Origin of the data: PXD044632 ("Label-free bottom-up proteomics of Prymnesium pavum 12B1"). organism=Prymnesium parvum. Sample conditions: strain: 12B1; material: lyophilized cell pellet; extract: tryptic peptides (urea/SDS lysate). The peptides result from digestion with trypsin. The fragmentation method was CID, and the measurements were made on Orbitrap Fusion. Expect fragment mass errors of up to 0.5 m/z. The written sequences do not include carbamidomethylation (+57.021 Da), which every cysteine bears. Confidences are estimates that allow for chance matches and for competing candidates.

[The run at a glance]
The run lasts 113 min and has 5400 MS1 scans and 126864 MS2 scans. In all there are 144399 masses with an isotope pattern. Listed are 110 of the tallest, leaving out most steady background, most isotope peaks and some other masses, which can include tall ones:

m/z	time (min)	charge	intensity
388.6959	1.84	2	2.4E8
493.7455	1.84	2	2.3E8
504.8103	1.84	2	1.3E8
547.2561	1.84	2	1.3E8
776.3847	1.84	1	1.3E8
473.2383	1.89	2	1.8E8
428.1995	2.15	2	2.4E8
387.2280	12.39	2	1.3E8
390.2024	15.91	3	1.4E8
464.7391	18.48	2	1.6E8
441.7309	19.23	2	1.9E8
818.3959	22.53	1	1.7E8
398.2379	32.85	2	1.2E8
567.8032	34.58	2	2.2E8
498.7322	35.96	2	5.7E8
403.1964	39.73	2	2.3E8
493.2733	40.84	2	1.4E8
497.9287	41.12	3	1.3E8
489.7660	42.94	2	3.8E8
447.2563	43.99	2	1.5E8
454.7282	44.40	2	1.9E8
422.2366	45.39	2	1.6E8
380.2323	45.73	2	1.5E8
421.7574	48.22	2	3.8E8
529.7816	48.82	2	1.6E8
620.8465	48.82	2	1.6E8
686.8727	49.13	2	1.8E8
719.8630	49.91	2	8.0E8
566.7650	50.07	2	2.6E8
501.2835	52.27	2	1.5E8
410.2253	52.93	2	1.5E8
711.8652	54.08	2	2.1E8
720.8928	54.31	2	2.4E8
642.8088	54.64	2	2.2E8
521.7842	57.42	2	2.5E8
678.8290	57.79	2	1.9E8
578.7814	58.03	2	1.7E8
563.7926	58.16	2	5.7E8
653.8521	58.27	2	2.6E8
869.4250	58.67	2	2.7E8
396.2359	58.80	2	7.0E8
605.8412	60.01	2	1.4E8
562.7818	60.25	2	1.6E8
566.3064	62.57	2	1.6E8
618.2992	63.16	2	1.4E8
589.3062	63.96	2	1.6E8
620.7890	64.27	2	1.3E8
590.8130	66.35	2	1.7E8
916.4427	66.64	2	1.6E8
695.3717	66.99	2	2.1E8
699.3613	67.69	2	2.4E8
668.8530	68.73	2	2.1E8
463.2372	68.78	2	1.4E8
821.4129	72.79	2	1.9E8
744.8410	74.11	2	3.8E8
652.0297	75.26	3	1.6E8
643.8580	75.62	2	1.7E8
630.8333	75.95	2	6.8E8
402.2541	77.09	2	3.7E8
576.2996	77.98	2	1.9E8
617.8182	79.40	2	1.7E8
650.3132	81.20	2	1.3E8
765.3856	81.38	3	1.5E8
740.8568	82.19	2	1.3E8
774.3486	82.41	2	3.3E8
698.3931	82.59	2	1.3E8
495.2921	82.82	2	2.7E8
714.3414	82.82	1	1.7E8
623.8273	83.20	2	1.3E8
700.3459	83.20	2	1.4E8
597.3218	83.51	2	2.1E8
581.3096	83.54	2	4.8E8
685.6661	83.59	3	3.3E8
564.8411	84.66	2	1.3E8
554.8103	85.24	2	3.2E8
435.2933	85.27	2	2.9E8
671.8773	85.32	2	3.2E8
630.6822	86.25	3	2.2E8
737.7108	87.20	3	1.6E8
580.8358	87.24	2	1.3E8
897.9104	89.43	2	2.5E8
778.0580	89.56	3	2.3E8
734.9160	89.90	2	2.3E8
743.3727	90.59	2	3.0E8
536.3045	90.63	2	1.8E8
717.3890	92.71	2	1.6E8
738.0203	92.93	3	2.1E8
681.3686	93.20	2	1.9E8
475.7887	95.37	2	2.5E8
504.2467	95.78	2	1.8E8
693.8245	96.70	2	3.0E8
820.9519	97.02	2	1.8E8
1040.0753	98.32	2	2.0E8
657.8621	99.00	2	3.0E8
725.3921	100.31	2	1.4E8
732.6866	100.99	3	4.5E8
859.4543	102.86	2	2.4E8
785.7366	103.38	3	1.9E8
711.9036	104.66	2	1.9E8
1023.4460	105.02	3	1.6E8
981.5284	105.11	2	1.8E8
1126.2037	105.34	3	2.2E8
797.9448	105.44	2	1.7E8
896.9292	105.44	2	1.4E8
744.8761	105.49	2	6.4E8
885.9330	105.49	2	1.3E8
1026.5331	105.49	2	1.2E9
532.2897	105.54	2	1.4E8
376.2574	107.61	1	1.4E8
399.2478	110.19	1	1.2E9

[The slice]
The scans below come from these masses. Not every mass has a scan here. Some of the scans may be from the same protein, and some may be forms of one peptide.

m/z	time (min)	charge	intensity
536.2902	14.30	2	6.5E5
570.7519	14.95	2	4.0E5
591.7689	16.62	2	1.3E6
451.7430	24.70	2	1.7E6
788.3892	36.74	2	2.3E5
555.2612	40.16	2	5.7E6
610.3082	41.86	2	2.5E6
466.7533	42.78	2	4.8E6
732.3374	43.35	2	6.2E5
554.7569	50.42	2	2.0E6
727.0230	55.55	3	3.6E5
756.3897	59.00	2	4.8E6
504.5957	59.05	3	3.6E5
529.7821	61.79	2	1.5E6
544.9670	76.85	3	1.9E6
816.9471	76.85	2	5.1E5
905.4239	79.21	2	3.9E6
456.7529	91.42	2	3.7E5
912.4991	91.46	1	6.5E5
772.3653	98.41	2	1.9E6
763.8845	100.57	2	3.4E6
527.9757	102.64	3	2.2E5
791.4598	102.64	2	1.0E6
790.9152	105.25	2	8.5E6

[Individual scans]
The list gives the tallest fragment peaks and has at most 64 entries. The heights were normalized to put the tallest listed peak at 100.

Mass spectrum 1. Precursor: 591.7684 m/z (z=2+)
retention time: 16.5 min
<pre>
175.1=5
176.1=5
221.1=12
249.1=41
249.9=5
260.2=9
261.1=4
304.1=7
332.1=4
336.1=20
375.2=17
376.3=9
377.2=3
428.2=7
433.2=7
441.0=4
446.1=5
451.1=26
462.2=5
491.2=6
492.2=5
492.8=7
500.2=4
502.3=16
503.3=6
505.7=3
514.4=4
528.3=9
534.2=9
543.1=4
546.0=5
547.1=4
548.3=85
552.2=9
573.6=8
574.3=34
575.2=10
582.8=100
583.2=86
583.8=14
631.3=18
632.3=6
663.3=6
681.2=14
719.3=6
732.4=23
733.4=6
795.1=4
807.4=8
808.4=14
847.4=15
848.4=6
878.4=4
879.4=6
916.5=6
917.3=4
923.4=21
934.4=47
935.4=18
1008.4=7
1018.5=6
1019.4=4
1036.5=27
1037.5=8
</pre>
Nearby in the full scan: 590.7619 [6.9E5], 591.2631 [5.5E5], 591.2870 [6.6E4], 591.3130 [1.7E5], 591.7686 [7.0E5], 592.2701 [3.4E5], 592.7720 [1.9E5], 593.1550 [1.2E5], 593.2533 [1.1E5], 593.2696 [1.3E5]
Leading candidate: [Gln->pyro-Glu]-QHSDTENQIK (99%)
Source protein: BRK domain-containing protein (AB1Y20_013409, A0AB34IFQ7)
Ions assigned: 582.8: parent-H2O++, 934.4: y8, 249.1: b2, 1036.5: b9, 451.1: b4, 732.4: y6, 923.4: b8, 336.1: b3, 935.4: y8 isotope, 631.3: y5, 502.3: y4, 847.4: y7, 681.2: b6, 221.1: a2, 552.2: b5, 534.2: b5-H2O, 260.2: y2, 1037.5: b9 isotope, 433.2: b4-H2O, 1008.4: a9, 632.3: y5 isotope, 503.3: y4 isotope, 848.4: y7 isotope, 733.4: y6 isotope, 663.3: b6-H2O, 1018.5: b9-H2O

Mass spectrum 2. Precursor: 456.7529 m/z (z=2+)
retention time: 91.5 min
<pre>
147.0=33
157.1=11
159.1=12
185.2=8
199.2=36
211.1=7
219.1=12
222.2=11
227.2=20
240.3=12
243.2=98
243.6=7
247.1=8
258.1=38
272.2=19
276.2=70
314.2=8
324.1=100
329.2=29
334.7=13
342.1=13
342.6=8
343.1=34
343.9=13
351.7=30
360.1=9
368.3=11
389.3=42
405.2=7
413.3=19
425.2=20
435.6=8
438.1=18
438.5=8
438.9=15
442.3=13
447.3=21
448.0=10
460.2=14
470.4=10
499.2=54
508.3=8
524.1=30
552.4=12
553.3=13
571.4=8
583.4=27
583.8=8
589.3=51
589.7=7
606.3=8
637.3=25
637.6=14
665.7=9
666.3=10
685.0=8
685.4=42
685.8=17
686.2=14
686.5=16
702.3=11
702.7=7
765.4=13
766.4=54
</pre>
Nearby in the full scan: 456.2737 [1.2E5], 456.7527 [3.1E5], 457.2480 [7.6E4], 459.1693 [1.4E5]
Leading candidate: [Gln->pyro-Glu]-QVLEALEK (99%)
Source protein: BRK domain-containing protein (AB1Y20_013409, A0AB34IFQ7)
Ions assigned: 324.1: b3, 276.2: y2, 766.4: b7, 589.3: y5, 389.3: y3, 258.1: y2-H2O, 147.0: y1, 351.7: y6++, 637.3: b6, 460.2: y4, 702.3: y6, 211.1: b2

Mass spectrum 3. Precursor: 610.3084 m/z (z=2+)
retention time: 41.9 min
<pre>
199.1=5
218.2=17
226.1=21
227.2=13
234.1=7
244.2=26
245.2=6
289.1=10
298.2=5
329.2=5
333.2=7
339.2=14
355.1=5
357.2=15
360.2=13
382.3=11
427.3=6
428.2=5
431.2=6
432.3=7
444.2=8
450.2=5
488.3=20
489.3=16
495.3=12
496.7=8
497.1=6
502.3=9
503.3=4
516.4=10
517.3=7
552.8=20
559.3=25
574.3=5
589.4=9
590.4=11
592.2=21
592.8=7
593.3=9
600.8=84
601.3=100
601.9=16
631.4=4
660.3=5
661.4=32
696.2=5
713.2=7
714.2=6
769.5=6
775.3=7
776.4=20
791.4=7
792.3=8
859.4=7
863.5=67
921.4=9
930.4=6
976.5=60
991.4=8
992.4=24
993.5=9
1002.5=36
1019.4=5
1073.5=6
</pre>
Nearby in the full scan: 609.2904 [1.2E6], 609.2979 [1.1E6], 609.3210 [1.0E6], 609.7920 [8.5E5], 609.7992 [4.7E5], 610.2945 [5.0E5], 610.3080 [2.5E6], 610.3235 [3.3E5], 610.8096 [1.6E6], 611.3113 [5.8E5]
Leading candidate: DKLSDSLQDAK (99%)
Source protein: BRK domain-containing protein (AB1Y20_013409, A0AB34IFQ7)
Ions assigned: 601.3: parent-H2O++, 863.5: y8, 976.5: y9, 1002.5: b9, 661.4: y6, 244.2: b2, 559.3: b5, 226.1: b2-H2O, 552.8: y10++, 776.4: y7, 218.2: y2, 357.2: b3, 339.2: b3-H2O, 444.2: b4 or y4-NH3, 333.2: y3, 859.4: a8, 432.3: y8++, 427.3: b4-NH3, 1073.5: b10, 574.3: y5, 329.2: a3

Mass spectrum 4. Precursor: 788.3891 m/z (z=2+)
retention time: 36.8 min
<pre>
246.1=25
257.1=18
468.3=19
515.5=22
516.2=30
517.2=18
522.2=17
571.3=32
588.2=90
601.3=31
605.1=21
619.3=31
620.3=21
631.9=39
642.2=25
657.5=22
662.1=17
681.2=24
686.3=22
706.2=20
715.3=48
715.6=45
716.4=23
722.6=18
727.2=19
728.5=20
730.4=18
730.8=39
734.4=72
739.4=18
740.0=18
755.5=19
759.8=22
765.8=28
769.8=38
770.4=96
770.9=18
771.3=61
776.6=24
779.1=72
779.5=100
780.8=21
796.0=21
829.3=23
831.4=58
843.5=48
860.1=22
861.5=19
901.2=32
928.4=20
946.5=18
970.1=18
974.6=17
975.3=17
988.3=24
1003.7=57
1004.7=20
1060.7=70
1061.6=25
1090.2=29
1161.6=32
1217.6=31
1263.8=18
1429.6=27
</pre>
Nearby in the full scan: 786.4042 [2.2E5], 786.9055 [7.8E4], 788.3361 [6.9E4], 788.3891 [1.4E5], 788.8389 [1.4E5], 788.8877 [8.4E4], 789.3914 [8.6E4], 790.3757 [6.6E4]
Leading candidate: ITVTCGTQNPAGTQK (90%)
Source protein: Xanthine dehydrogenase (AB1Y20_008091, A0AB34ITR4)
Ions assigned: 779.5: parent-H2O++, 843.5: y8, 715.3: y7, 631.9: y12++, 1161.6: y11, 601.3: y6, 1429.6: b14, 681.2: y13++, 861.5: b8, 257.1: y2-H2O, 975.3: b9

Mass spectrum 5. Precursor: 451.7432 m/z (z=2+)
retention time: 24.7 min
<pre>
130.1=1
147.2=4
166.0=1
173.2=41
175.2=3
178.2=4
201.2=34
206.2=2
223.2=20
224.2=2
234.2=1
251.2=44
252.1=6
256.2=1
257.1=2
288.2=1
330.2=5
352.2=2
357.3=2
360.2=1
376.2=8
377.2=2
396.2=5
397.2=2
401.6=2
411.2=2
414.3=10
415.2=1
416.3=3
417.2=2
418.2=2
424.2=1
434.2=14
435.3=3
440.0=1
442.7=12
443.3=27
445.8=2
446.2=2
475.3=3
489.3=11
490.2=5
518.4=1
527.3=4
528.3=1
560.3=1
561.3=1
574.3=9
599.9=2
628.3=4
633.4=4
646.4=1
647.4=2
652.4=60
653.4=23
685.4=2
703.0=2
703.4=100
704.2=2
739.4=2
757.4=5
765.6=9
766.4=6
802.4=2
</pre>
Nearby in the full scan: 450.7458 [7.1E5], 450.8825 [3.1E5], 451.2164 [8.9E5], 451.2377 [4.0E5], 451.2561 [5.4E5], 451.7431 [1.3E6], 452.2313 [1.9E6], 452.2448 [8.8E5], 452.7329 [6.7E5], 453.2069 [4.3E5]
Leading candidate: HLYLGSGR (99%)
Source protein: BRK domain-containing protein (AB1Y20_013409, A0AB34IFQ7)
Ions assigned: 652.4: y6, 251.2: b2, 223.2: a2, 442.7: parent-H2O++, 489.3: y5, 414.3: b3, 765.6: y7, 376.2: y4, 396.2: b3-H2O, 527.3: b4, 175.2: y1, 377.2: y4 isotope, 397.2: b3-H2O isotope, 528.3: b4 isotope, 415.2: b3 isotope

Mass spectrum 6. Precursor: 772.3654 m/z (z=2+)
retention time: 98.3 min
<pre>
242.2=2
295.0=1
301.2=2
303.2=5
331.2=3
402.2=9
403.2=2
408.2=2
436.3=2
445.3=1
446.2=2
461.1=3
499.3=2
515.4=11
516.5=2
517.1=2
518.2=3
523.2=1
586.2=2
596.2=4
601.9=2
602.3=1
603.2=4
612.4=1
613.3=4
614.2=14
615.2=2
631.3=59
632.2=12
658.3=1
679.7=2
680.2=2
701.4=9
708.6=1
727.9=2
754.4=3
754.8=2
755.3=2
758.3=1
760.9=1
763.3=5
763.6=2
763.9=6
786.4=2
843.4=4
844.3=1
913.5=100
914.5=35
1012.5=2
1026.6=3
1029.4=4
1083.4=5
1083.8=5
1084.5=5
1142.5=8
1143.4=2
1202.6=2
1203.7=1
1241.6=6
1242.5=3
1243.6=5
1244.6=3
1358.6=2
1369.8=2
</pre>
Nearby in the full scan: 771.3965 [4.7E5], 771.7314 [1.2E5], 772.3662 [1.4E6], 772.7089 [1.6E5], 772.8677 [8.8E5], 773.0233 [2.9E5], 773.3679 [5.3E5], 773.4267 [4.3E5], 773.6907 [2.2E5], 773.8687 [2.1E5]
Leading candidate: NADCGLPDWLVQR (99%)
Source protein: BRK domain-containing protein (AB1Y20_013409, A0AB34IFQ7)
Ions assigned: 913.5: y7, 631.3: b6, 914.5: y7 isotope, 614.2: b6-NH3, 632.2: b6 isotope, 515.4: y4, 402.2: y3, 701.4: y5, 1142.5: b10, 1241.6: b11, 303.2: y2, 1243.6: y10, 603.2: a6, 843.4: b8, 1029.4: b9, 1244.6: y10 isotope, 1026.6: y8, 461.1: b4, 518.2: b5, 1242.5: b11 isotope, 1143.4: b10 isotope, 615.2: b6-NH3 isotope, 1358.6: y11, 1369.8: b12, 763.6: parent-H2O++, 516.5: y4 isotope, 403.2: y3 isotope, 844.3: b8 isotope

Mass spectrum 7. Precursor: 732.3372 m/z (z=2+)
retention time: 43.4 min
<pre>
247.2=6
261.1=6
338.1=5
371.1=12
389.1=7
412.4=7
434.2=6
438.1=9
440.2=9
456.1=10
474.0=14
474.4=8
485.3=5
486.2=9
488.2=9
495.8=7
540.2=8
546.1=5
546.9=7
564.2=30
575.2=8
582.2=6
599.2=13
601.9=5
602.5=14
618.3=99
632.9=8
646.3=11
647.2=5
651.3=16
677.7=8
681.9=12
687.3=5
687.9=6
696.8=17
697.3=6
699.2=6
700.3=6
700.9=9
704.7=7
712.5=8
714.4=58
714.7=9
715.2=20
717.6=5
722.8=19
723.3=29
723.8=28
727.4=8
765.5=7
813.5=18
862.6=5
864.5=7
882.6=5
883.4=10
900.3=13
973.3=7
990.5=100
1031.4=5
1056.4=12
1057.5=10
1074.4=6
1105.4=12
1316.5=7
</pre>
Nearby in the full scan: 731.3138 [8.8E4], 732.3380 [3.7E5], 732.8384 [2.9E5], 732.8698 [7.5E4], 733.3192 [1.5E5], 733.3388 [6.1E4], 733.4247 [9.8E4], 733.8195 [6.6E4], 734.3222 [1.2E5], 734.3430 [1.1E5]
Leading candidate: GLSTDPQNSPEYR (99%)
Source protein: Xanthine dehydrogenase (AB1Y20_008091, A0AB34ITR4)
Ions assigned: 990.5: y8, 564.2: y4, 723.3: parent-H2O++, 813.5: b8, 651.3: y5, 474.0: b5, 900.3: b9, 1105.4: y9, 883.4: b9-NH3, 456.1: b5-H2O, 765.5: y6, 495.8: y8++, 973.3: y8-NH3, 699.2: b7, 546.1: y4-H2O, 338.1: y2

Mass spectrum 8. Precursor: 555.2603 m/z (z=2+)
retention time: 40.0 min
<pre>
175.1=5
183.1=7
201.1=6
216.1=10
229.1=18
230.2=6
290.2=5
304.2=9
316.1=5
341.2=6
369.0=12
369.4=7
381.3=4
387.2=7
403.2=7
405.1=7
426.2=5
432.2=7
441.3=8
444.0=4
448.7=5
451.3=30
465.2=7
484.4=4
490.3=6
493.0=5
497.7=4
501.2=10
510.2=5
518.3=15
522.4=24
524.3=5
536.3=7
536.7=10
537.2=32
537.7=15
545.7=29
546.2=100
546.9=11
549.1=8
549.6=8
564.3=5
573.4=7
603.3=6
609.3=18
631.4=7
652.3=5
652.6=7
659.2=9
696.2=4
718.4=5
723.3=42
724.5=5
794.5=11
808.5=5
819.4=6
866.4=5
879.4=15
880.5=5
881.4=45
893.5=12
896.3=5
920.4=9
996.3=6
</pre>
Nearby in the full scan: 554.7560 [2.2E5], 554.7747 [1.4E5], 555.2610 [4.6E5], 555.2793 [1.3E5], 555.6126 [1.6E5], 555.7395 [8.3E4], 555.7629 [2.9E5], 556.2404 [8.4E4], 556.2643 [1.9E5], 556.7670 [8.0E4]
Leading candidate: LDSANSAFER (99%)
Source protein: BRK domain-containing protein (AB1Y20_013409, A0AB34IFQ7)
Ions assigned: 546.2: parent-H2O++, 881.4: y8, 723.3: y6, 451.3: y3, 522.4: y4, 229.1: b2, 609.3: y5, 794.5: y7, 501.2: b5, 304.2: y2, 659.2: b7, 441.3: y8++, 387.2: b4, 631.4: a7, 201.1: a2, 316.1: b3, 175.1: y1, 724.5: y6 isotope

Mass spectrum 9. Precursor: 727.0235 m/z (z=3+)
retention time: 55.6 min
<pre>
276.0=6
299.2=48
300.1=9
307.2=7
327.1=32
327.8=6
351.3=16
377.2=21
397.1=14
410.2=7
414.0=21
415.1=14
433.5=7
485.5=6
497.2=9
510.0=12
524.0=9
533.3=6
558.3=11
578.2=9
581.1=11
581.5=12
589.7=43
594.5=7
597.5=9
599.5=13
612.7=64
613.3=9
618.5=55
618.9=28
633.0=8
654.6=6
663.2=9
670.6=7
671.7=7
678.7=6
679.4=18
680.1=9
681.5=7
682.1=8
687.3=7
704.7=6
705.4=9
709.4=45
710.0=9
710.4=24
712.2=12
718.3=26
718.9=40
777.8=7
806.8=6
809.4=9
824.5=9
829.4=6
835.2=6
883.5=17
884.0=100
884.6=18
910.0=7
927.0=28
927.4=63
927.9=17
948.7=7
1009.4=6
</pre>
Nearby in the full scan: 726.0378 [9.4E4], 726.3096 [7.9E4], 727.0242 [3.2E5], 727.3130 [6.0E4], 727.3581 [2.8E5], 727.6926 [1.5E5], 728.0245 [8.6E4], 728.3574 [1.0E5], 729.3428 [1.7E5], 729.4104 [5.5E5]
Leading candidate: YYSPGGPTGLAPHGAAGQPPQR (99%)
Source protein: Xanthine dehydrogenase (AB1Y20_008091, A0AB34ITR4)
Ions assigned: 927.4: y20++, 618.5: y20+++, 299.2: a2, 589.7: y19+++, 327.1: b2, 414.0: b3, 883.5: y19++, 510.0: y10++, 581.5: b12++, 558.3: y11++, 497.2: y4, 524.0: b11-H2O++, 824.5: y8, 835.2: y18++

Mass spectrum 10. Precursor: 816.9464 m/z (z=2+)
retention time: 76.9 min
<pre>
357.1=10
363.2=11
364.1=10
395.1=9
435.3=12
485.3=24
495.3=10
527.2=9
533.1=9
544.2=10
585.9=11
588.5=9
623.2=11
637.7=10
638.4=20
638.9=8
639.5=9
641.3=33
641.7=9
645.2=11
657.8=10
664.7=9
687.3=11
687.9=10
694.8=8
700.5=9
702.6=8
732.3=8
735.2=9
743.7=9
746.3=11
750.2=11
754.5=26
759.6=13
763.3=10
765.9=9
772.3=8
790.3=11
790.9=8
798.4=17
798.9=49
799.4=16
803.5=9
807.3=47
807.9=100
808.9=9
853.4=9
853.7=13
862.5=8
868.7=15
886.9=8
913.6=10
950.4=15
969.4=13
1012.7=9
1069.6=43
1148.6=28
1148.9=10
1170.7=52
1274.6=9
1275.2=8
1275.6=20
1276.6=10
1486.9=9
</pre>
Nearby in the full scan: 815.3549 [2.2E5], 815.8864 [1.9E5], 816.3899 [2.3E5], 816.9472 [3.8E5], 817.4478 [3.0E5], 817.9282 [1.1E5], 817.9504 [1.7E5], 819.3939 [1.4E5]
Leading candidate: ESFVTSEVIRPLQK (99%)
Source protein: BRK domain-containing protein (AB1Y20_013409, A0AB34IFQ7)
Ions assigned: 807.9: parent-H2O++, 1170.7: y10, 1069.6: y9, 641.3: y5, 1148.6: b10, 754.5: y6, 485.3: y4, 435.3: a4, 585.9: y10++, 623.2: a6, 364.1: b3

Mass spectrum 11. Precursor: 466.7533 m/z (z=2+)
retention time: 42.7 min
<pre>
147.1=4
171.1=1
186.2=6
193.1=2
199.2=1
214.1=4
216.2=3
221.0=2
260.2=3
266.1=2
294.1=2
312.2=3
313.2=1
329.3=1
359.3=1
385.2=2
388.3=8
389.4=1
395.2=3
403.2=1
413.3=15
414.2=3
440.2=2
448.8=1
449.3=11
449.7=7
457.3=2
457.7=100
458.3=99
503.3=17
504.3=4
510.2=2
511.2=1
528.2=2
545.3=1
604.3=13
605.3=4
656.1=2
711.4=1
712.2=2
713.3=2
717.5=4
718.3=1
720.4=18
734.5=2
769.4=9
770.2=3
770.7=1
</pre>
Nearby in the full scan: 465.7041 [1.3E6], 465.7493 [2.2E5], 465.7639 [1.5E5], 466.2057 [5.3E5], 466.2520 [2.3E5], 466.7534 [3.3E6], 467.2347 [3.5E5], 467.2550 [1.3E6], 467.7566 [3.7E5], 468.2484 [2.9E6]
Leading candidate: QSLTDQLK (99%)
Source protein: BRK domain-containing protein (AB1Y20_013409, A0AB34IFQ7)
Ions assigned: 457.7: parent-H2O++, 503.3: y4, 413.3: b4-NH3, 604.3: y5, 769.4: b7-NH3, 388.3: y3, 147.1: y1, 717.5: y6, 605.3: y5 isotope, 504.3: y4 isotope, 260.2: y2, 312.2: b3-NH3, 414.2: b4-NH3 isotope, 216.2: b2, 770.2: b7-NH3 isotope, 528.2: b5-NH3, 718.3: y6 isotope, 545.3: b5, 389.4: y3 isotope

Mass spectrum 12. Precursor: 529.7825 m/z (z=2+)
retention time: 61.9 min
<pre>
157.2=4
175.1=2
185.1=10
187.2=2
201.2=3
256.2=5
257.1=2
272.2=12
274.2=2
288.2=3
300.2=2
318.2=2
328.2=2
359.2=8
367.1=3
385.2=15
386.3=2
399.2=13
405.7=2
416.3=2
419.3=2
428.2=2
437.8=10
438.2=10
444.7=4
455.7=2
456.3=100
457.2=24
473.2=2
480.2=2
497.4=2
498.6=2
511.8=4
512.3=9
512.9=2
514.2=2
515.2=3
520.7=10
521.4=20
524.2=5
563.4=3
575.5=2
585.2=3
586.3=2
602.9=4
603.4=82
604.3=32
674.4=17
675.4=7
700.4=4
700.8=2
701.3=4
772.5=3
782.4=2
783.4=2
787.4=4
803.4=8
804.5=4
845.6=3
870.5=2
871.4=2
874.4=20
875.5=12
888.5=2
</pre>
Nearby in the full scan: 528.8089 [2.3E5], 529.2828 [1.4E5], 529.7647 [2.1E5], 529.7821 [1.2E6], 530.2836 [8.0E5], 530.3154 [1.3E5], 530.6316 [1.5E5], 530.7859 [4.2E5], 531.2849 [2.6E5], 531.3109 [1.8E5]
Leading candidate: ALAEAFPSPR (99%)
Source protein: BRK domain-containing protein (AB1Y20_013409, A0AB34IFQ7)
Ions assigned: 456.3: y4 or b5, 603.4: y5, 604.3: y5 isotope, 874.4: y8, 674.4: y6, 385.2: b4, 875.5: y8 isotope, 272.2: y2, 437.8: y8++, 185.1: b2, 520.7: parent-H2O++, 438.2: b5-H2O or y4-H2O, 803.4: y7, 359.2: y3, 675.4: y6 isotope, 256.2: b3, 700.4: b7, 804.5: y7 isotope, 787.4: b8, 367.1: b4-H2O, 386.3: b4 isotope, 175.1: y1

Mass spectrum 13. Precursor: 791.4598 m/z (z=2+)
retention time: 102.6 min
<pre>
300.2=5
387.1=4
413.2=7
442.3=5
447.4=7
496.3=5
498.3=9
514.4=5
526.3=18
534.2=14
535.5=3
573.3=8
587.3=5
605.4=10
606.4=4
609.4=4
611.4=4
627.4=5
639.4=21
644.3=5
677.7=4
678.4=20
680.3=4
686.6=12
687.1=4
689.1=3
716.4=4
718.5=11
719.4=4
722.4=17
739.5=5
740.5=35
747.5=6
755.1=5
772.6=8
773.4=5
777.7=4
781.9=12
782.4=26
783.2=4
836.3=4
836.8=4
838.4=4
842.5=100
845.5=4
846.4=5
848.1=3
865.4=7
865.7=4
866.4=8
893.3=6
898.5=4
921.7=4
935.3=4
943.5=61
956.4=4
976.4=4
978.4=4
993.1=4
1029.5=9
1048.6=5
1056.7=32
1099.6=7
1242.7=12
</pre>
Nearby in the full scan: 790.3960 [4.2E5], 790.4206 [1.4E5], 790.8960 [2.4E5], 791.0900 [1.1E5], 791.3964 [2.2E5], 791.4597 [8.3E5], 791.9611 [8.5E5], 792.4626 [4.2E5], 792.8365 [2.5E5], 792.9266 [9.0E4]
Leading candidate: LILGELTPTAGEVLR (99%)
Source protein: ABC transporter domain-containing protein (AB1Y20_004829, A0AB34IZ93)
Ions assigned: 842.5: y8, 943.5: y9, 740.5: b7, 1056.7: y10, 782.4: parent-H2O++, 639.4: b6, 678.4: y13++, 526.3: b5, 722.4: b7-H2O, 1242.7: y12, 498.3: a5 or y4-H2O, 573.3: y5, 627.4: y6-NH3, 644.3: y6, 1048.6: b11-H2O, 387.1: y3, 611.4: a6

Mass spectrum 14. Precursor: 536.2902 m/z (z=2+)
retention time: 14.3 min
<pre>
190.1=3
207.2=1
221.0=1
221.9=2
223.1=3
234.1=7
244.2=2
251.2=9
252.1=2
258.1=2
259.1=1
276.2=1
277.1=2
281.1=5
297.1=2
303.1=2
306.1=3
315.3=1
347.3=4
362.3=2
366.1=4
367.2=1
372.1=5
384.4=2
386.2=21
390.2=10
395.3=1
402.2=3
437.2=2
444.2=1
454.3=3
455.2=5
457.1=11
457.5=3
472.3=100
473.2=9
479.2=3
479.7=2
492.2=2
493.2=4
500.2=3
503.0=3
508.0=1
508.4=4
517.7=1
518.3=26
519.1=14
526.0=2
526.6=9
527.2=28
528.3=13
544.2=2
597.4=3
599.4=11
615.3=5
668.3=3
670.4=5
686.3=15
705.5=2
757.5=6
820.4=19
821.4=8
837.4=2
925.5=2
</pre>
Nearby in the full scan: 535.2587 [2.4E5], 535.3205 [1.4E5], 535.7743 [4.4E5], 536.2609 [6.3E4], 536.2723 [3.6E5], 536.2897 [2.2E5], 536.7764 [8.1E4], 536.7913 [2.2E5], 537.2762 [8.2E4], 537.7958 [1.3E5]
Leading candidate: AATASAAAAPAAK (99%)
Source protein: Xanthine dehydrogenase (AB1Y20_008091, A0AB34ITR4)
Ions assigned: 527.2: parent-H2O++, 386.2: y4, 686.3: b9, 528.3: y6, 599.4: y7, 457.1: y5, 757.5: y9, 615.3: b8, 455.2: b6-H2O, 670.4: y8, 668.3: b9-H2O, 597.4: b8-H2O, 402.2: b5, 544.2: b7

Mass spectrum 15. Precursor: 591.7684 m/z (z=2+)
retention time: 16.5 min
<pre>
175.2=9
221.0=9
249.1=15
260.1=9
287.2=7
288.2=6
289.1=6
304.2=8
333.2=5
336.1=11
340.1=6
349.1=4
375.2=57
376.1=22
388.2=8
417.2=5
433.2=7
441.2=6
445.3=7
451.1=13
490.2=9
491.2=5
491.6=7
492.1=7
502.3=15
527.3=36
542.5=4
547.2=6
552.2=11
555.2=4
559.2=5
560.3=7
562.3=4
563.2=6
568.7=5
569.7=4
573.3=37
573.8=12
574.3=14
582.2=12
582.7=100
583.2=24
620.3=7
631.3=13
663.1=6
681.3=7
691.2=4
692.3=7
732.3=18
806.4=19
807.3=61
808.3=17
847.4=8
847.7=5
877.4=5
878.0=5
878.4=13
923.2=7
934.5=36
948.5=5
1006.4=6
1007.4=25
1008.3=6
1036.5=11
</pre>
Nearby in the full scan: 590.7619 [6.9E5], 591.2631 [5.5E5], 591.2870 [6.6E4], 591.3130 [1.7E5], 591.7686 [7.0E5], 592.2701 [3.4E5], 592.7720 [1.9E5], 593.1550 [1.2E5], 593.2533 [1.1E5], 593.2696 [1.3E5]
The same precursor as scan 1 and at about the same time. Recurring here: scan 1's b8, b9, y2, y4, y5, y6, y7 and y8.
Leading candidate: [Gln->pyro-Glu]-QHSDTENQIK (99%)
Source protein: BRK domain-containing protein (AB1Y20_013409, A0AB34IFQ7)
Ions assigned: 582.7: parent-H2O++, 527.3: y9-H2O++, 934.5: y8, 732.3: y6, 249.1: b2, 502.3: y4, 451.1: b4, 631.3: y5, 336.1: b3, 552.2: b5, 1036.5: b9, 260.1: y2, 221.0: a2, 847.4: y7, 388.2: y3, 923.2: b8, 681.3: b6, 433.2: b4-H2O, 663.1: b6-H2O

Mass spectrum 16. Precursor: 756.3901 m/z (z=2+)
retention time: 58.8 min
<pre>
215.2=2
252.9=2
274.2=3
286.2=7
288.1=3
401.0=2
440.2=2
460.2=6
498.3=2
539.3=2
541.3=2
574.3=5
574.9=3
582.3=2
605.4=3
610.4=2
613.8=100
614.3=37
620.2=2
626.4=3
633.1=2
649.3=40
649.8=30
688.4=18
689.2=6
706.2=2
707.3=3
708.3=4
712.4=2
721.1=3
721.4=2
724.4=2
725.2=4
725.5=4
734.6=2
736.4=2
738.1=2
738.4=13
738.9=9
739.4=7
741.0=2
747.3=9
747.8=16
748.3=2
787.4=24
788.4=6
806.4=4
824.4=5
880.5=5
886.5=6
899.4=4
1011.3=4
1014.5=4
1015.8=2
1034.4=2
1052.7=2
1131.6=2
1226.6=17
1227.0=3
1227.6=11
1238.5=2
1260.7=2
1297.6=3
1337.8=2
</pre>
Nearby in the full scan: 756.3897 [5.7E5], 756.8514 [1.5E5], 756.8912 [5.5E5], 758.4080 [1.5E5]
Leading candidate: TLAPDQVVNNGEVR (99%)
Source protein: BRK domain-containing protein (AB1Y20_013409, A0AB34IFQ7)
Ions assigned: 613.8: y11++, 649.3: y12++, 787.4: y7, 688.4: y6, 1226.6: y11, 747.3: parent-H2O++, 286.2: b3, 886.5: y8, 788.4: y7 isotope, 689.2: y6 isotope, 460.2: y4, 824.4: b8, 574.3: y5, 708.3: b7-NH3, 725.5: b7, 1014.5: y9, 806.4: b8-H2O, 1297.6: y12, 626.4: b6, 707.3: b7-H2O, 274.2: y2, 1238.5: b12, 1052.7: b10, 498.3: b5, 215.2: b2

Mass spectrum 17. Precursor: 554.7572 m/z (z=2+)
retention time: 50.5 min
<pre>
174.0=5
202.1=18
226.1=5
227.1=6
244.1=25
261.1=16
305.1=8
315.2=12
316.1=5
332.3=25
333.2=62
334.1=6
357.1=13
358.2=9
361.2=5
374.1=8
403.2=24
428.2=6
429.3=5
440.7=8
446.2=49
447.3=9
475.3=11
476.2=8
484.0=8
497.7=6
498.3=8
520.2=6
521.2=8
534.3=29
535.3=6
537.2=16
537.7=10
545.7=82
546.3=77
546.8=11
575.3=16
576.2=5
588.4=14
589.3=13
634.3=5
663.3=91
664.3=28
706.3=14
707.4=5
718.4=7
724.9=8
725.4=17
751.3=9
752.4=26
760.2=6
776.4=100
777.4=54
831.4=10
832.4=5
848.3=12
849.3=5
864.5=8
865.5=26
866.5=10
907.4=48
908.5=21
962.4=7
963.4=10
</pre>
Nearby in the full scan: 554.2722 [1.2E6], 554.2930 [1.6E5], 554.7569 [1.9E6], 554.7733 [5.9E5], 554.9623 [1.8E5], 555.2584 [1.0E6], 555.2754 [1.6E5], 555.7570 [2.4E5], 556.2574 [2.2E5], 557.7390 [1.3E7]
Leading candidate: NSMIEMAANK (99%)
Source protein: BRK domain-containing protein (AB1Y20_013409, A0AB34IFQ7)
Ions assigned: 776.4: y7, 663.3: y6, 545.7: parent-H2O++, 333.2: b3, 446.2: b4, 907.4: y8, 534.3: y5, 664.3: y6 isotope, 244.1: y2-NH3, 332.3: y3 or y6++, 403.2: y4, 908.5: y8 isotope, 202.1: b2, 575.3: b5, 261.1: y2, 706.3: b6, 315.2: b3-H2O or y3-NH3, 848.3: b8, 831.4: b8-NH3, 447.3: b4 isotope, 305.1: a3, 962.4: b9, 535.3: y5 isotope, 497.7: y9++, 428.2: b4-H2O, 849.3: b8 isotope, 832.4: b8-NH3 isotope, 707.4: b6 isotope, 576.2: b5 isotope, 174.0: a2

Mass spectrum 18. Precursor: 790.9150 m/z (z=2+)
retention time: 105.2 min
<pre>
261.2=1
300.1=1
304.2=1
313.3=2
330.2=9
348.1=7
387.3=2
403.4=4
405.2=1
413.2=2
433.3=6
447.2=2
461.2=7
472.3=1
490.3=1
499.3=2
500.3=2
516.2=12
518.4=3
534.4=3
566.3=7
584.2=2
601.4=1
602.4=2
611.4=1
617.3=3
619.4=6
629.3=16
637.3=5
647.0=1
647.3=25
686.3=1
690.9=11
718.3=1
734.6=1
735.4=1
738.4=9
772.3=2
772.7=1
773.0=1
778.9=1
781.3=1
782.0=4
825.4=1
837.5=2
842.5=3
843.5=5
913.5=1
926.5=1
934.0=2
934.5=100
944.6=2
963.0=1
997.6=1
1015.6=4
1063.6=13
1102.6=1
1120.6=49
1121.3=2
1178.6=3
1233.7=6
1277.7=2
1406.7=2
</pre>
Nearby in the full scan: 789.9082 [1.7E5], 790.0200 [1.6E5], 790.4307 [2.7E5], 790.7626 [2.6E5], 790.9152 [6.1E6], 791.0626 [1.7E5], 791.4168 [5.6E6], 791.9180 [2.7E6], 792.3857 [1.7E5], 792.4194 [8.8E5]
Leading candidate: LSFLGEPVTAYVER (99%)
Source protein: BRK domain-containing protein (AB1Y20_013409, A0AB34IFQ7)
Ions assigned: 934.5: y8, 1120.6: y10, 647.3: b6, 629.3: b6-H2O, 1063.6: y9, 690.9: y12++, 330.2: b3-H2O, 738.4: y6, 566.3: y4, 348.1: b3, 461.2: b4, 1233.7: y11, 433.3: a4, 843.5: b8, 637.3: y5, 403.4: y3, 782.0: parent-H2O++, 1015.6: b10, 1178.6: b11, 617.3: y11++, 518.4: b5, 944.6: b9, 1277.7: b12, 304.2: y2

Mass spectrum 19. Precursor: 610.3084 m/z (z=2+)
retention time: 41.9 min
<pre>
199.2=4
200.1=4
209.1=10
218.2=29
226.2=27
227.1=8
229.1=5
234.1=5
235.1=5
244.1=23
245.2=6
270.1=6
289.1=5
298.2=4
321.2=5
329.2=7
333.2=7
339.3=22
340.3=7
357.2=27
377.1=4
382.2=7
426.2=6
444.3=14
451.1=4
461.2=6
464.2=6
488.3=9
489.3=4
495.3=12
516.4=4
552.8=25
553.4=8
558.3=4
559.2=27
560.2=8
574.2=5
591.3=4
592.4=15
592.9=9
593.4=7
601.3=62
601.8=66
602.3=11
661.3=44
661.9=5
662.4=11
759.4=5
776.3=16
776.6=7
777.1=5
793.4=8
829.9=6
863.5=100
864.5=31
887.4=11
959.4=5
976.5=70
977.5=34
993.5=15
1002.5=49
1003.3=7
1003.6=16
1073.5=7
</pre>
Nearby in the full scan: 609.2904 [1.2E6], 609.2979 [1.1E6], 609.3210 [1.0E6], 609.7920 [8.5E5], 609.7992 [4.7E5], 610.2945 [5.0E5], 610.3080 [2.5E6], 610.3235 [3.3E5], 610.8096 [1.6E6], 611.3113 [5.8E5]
The same precursor as scan 3 and at about the same time. Recurring here: that scan's y2, y3, y5, y6, y7, y8, y9 and y10++.
Leading candidate: DKLSDSLQDAK (99%)
Source protein: BRK domain-containing protein (AB1Y20_013409, A0AB34IFQ7)
Ions assigned: 863.5: y8, 976.5: y9, 601.3: parent-H2O++, 1002.5: b9, 661.3: y6, 977.5: y9 isotope, 864.5: y8 isotope, 218.2: y2, 357.2: b3, 226.2: b2-H2O, 559.2: b5, 552.8: y10++, 244.1: b2, 339.3: b3-H2O, 776.3: y7, 444.3: b4, 887.4: b8, 560.2: b5 isotope, 1003.3: b9 isotope, 1073.5: b10, 333.2: y3, 329.2: a3, 461.2: y4, 426.2: b4-H2O, 759.4: b7, 574.2: y5, 959.4: y9-NH3

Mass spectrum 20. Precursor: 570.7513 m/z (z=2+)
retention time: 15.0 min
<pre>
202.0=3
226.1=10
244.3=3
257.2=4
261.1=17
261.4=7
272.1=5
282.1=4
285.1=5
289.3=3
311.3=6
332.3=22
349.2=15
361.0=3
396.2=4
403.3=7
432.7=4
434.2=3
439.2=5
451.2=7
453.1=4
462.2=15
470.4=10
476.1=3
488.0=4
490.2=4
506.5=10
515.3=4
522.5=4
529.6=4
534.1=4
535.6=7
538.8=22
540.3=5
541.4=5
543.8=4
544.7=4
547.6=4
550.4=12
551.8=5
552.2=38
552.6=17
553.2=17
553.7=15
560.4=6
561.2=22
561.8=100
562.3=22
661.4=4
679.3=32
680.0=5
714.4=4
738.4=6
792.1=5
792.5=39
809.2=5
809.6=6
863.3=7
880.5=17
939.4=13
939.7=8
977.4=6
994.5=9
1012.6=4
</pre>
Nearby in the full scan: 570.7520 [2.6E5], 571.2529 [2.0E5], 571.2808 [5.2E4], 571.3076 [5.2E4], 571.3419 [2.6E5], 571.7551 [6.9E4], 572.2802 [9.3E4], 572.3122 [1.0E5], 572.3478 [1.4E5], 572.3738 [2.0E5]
Against scan 17, the neutral mass is about 31.99 Da heavier. Recurring here: scan 17's b2, y2 and y4. Shifted by that mass: scan 17's b6 to 738.4, b8 to 880.5, b9 to 994.5, y8 to 939.4.
Leading candidate: NSM[Oxidation]IEM[Oxidation]AANK (99%)
Source protein: BRK domain-containing protein (AB1Y20_013409, A0AB34IFQ7)
Ions assigned: 561.8: parent-H2O++, 792.5: y7, 679.3: y6, 332.3: y3, 880.5: b8, 261.1: y2, 349.2: b3, 462.2: b4, 939.4: y8, 550.4: y5, 470.4: y8++, 994.5: b9, 403.3: y4, 977.4: b9-NH3, 738.4: b6, 661.4: y6-H2O, 244.3: y2-NH3, 202.0: b2

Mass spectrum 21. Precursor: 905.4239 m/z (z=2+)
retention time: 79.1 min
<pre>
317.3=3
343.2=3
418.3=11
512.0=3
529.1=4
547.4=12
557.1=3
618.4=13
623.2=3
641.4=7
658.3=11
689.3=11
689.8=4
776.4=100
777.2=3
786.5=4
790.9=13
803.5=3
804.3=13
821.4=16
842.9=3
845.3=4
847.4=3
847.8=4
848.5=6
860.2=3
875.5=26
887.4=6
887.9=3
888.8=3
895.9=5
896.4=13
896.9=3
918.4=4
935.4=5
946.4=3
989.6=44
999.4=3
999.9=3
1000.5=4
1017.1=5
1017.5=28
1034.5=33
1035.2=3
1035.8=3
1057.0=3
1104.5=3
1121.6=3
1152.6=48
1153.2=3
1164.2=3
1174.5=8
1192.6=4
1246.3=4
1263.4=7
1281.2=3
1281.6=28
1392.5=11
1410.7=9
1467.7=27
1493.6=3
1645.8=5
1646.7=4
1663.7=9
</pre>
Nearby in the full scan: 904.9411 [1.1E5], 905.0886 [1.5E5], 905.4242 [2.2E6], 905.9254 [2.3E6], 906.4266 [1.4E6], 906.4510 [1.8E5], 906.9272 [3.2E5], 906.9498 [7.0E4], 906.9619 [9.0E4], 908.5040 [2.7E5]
Leading candidate: DNLGEEYNVSAAETAVK (99%)
Source protein: BRK domain-containing protein (AB1Y20_013409, A0AB34IFQ7)
Ions assigned: 776.4: y8, 1152.6: y11, 989.6: y10, 1034.5: b9, 1281.6: y12, 1017.5: b9-NH3, 1467.7: y14, 875.5: y9, 821.4: b7, 896.4: parent-H2O++, 790.9: y15++, 804.3: b7-NH3, 618.4: y6, 547.4: y5, 658.3: b6, 1392.5: b13, 418.3: y4, 689.3: y7, 1663.7: b16, 1410.7: y13, 1174.5: b11-H2O, 1263.4: b12, 1645.8: b16-H2O, 935.4: b8, 918.4: b8-NH3, 1192.6: b11, 1121.6: b10, 1104.5: b10-NH3, 343.2: b3, 1493.6: b14, 317.3: y3

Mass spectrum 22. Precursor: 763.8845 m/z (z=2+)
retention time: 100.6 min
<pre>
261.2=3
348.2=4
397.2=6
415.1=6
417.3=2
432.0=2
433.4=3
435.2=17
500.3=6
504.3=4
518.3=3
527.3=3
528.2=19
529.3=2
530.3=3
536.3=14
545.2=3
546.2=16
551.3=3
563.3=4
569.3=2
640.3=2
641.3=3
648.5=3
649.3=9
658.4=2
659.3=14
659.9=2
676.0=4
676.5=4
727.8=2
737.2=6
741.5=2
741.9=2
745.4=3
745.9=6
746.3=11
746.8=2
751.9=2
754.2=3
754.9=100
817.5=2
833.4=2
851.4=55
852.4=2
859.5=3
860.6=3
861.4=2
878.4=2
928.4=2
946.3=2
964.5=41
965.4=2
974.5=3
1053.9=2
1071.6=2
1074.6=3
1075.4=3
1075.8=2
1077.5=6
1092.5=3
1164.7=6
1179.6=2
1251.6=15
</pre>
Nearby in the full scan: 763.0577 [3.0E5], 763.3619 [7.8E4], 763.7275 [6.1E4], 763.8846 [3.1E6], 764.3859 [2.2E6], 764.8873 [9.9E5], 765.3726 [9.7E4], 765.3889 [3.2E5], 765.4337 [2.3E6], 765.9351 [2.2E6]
Leading candidate: QFSSLLSDLTSSNK (99%)
Source protein: BRK domain-containing protein (AB1Y20_013409, A0AB34IFQ7)
Ions assigned: 754.9: parent-H2O++, 851.4: y8, 964.5: y9, 435.2: y4, 546.2: b5-NH3, 1251.6: y12, 659.3: b6-NH3, 536.3: y5, 746.3: b7-NH3 or y7-H2O, 649.3: y6, 1077.5: y10, 1164.7: y11, 676.5: b6, 563.3: b5, 348.2: y3, 261.2: y2, 745.4: b7-H2O, 518.3: y5-H2O, 974.5: b9-NH3, 648.5: a6, 1074.6: b10-H2O, 1092.5: b10, 545.2: b5-H2O, 658.4: b6-H2O, 965.4: y9 isotope, 852.4: y8 isotope, 1179.6: b11, 833.4: y8-H2O, 878.4: b8

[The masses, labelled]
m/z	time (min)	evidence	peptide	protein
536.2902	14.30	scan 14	AATASAAAAPAAK	Xanthine dehydrogenase (A0AB34ITR4)
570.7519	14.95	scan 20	NSM[Oxidation]IEM[Oxidation]AANK	BRK domain-containing protein (A0AB34IFQ7)
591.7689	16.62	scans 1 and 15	[Gln->pyro-Glu]-QHSDTENQIK	BRK domain-containing protein (A0AB34IFQ7)
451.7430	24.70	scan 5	HLYLGSGR	BRK domain-containing protein (A0AB34IFQ7)
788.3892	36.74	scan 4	ITVTCGTQNPAGTQK	Xanthine dehydrogenase (A0AB34ITR4)
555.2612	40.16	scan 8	LDSANSAFER	BRK domain-containing protein (A0AB34IFQ7)
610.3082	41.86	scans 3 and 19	DKLSDSLQDAK	BRK domain-containing protein (A0AB34IFQ7)
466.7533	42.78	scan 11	QSLTDQLK	BRK domain-containing protein (A0AB34IFQ7)
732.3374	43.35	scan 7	GLSTDPQNSPEYR	Xanthine dehydrogenase (A0AB34ITR4)
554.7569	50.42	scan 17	NSMIEMAANK	BRK domain-containing protein (A0AB34IFQ7)
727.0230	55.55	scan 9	YYSPGGPTGLAPHGAAGQPPQR	Xanthine dehydrogenase (A0AB34ITR4)
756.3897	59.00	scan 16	TLAPDQVVNNGEVR	BRK domain-containing protein (A0AB34IFQ7)
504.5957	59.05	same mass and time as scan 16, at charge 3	TLAPDQVVNNGEVR	BRK domain-containing protein (A0AB34IFQ7)
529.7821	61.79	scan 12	ALAEAFPSPR	BRK domain-containing protein (A0AB34IFQ7)
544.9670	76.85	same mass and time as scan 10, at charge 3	ESFVTSEVIRPLQK	BRK domain-containing protein (A0AB34IFQ7)
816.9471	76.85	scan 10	ESFVTSEVIRPLQK	BRK domain-containing protein (A0AB34IFQ7)
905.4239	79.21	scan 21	DNLGEEYNVSAAETAVK	BRK domain-containing protein (A0AB34IFQ7)
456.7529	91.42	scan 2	[Gln->pyro-Glu]-QVLEALEK	BRK domain-containing protein (A0AB34IFQ7)
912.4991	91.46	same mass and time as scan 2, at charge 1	[Gln->pyro-Glu]-QVLEALEK	BRK domain-containing protein (A0AB34IFQ7)
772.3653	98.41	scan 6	NADCGLPDWLVQR	BRK domain-containing protein (A0AB34IFQ7)
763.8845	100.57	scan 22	QFSSLLSDLTSSNK	BRK domain-containing protein (A0AB34IFQ7)
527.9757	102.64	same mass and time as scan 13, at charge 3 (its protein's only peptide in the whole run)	LILGELTPTAGEVLR	ABC transporter domain-containing protein (A0AB34IZ93) (rests on one peptide)
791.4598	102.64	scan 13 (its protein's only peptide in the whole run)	LILGELTPTAGEVLR	ABC transporter domain-containing protein (A0AB34IZ93) (rests on one peptide)
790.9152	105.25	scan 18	LSFLGEPVTAYVER	BRK domain-containing protein (A0AB34IFQ7)

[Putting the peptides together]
- Scans 1, 2, 3, 5, 6, 8, 10, 11, 12, 15, 16, 17, 18, 19, 20, 21 and 22: 14 peptides of BRK domain-containing protein (AB1Y20_013409, A0AB34IFQ7). These scans cover residues 45-54, 83-96, 167-176, 353-369, 469-478, 612-619, 749-756, 848-855, 867-890, 899-908, 1063-1076, 1161-1174 and 1396-1409 of its 1529 residues.
- Scans 4, 7, 9 and 14: 4 peptides of Xanthine dehydrogenase (AB1Y20_008091, A0AB34ITR4). These scans cover residues 362-383, 427-439, 609-621 and 915-929 of its 1465 residues.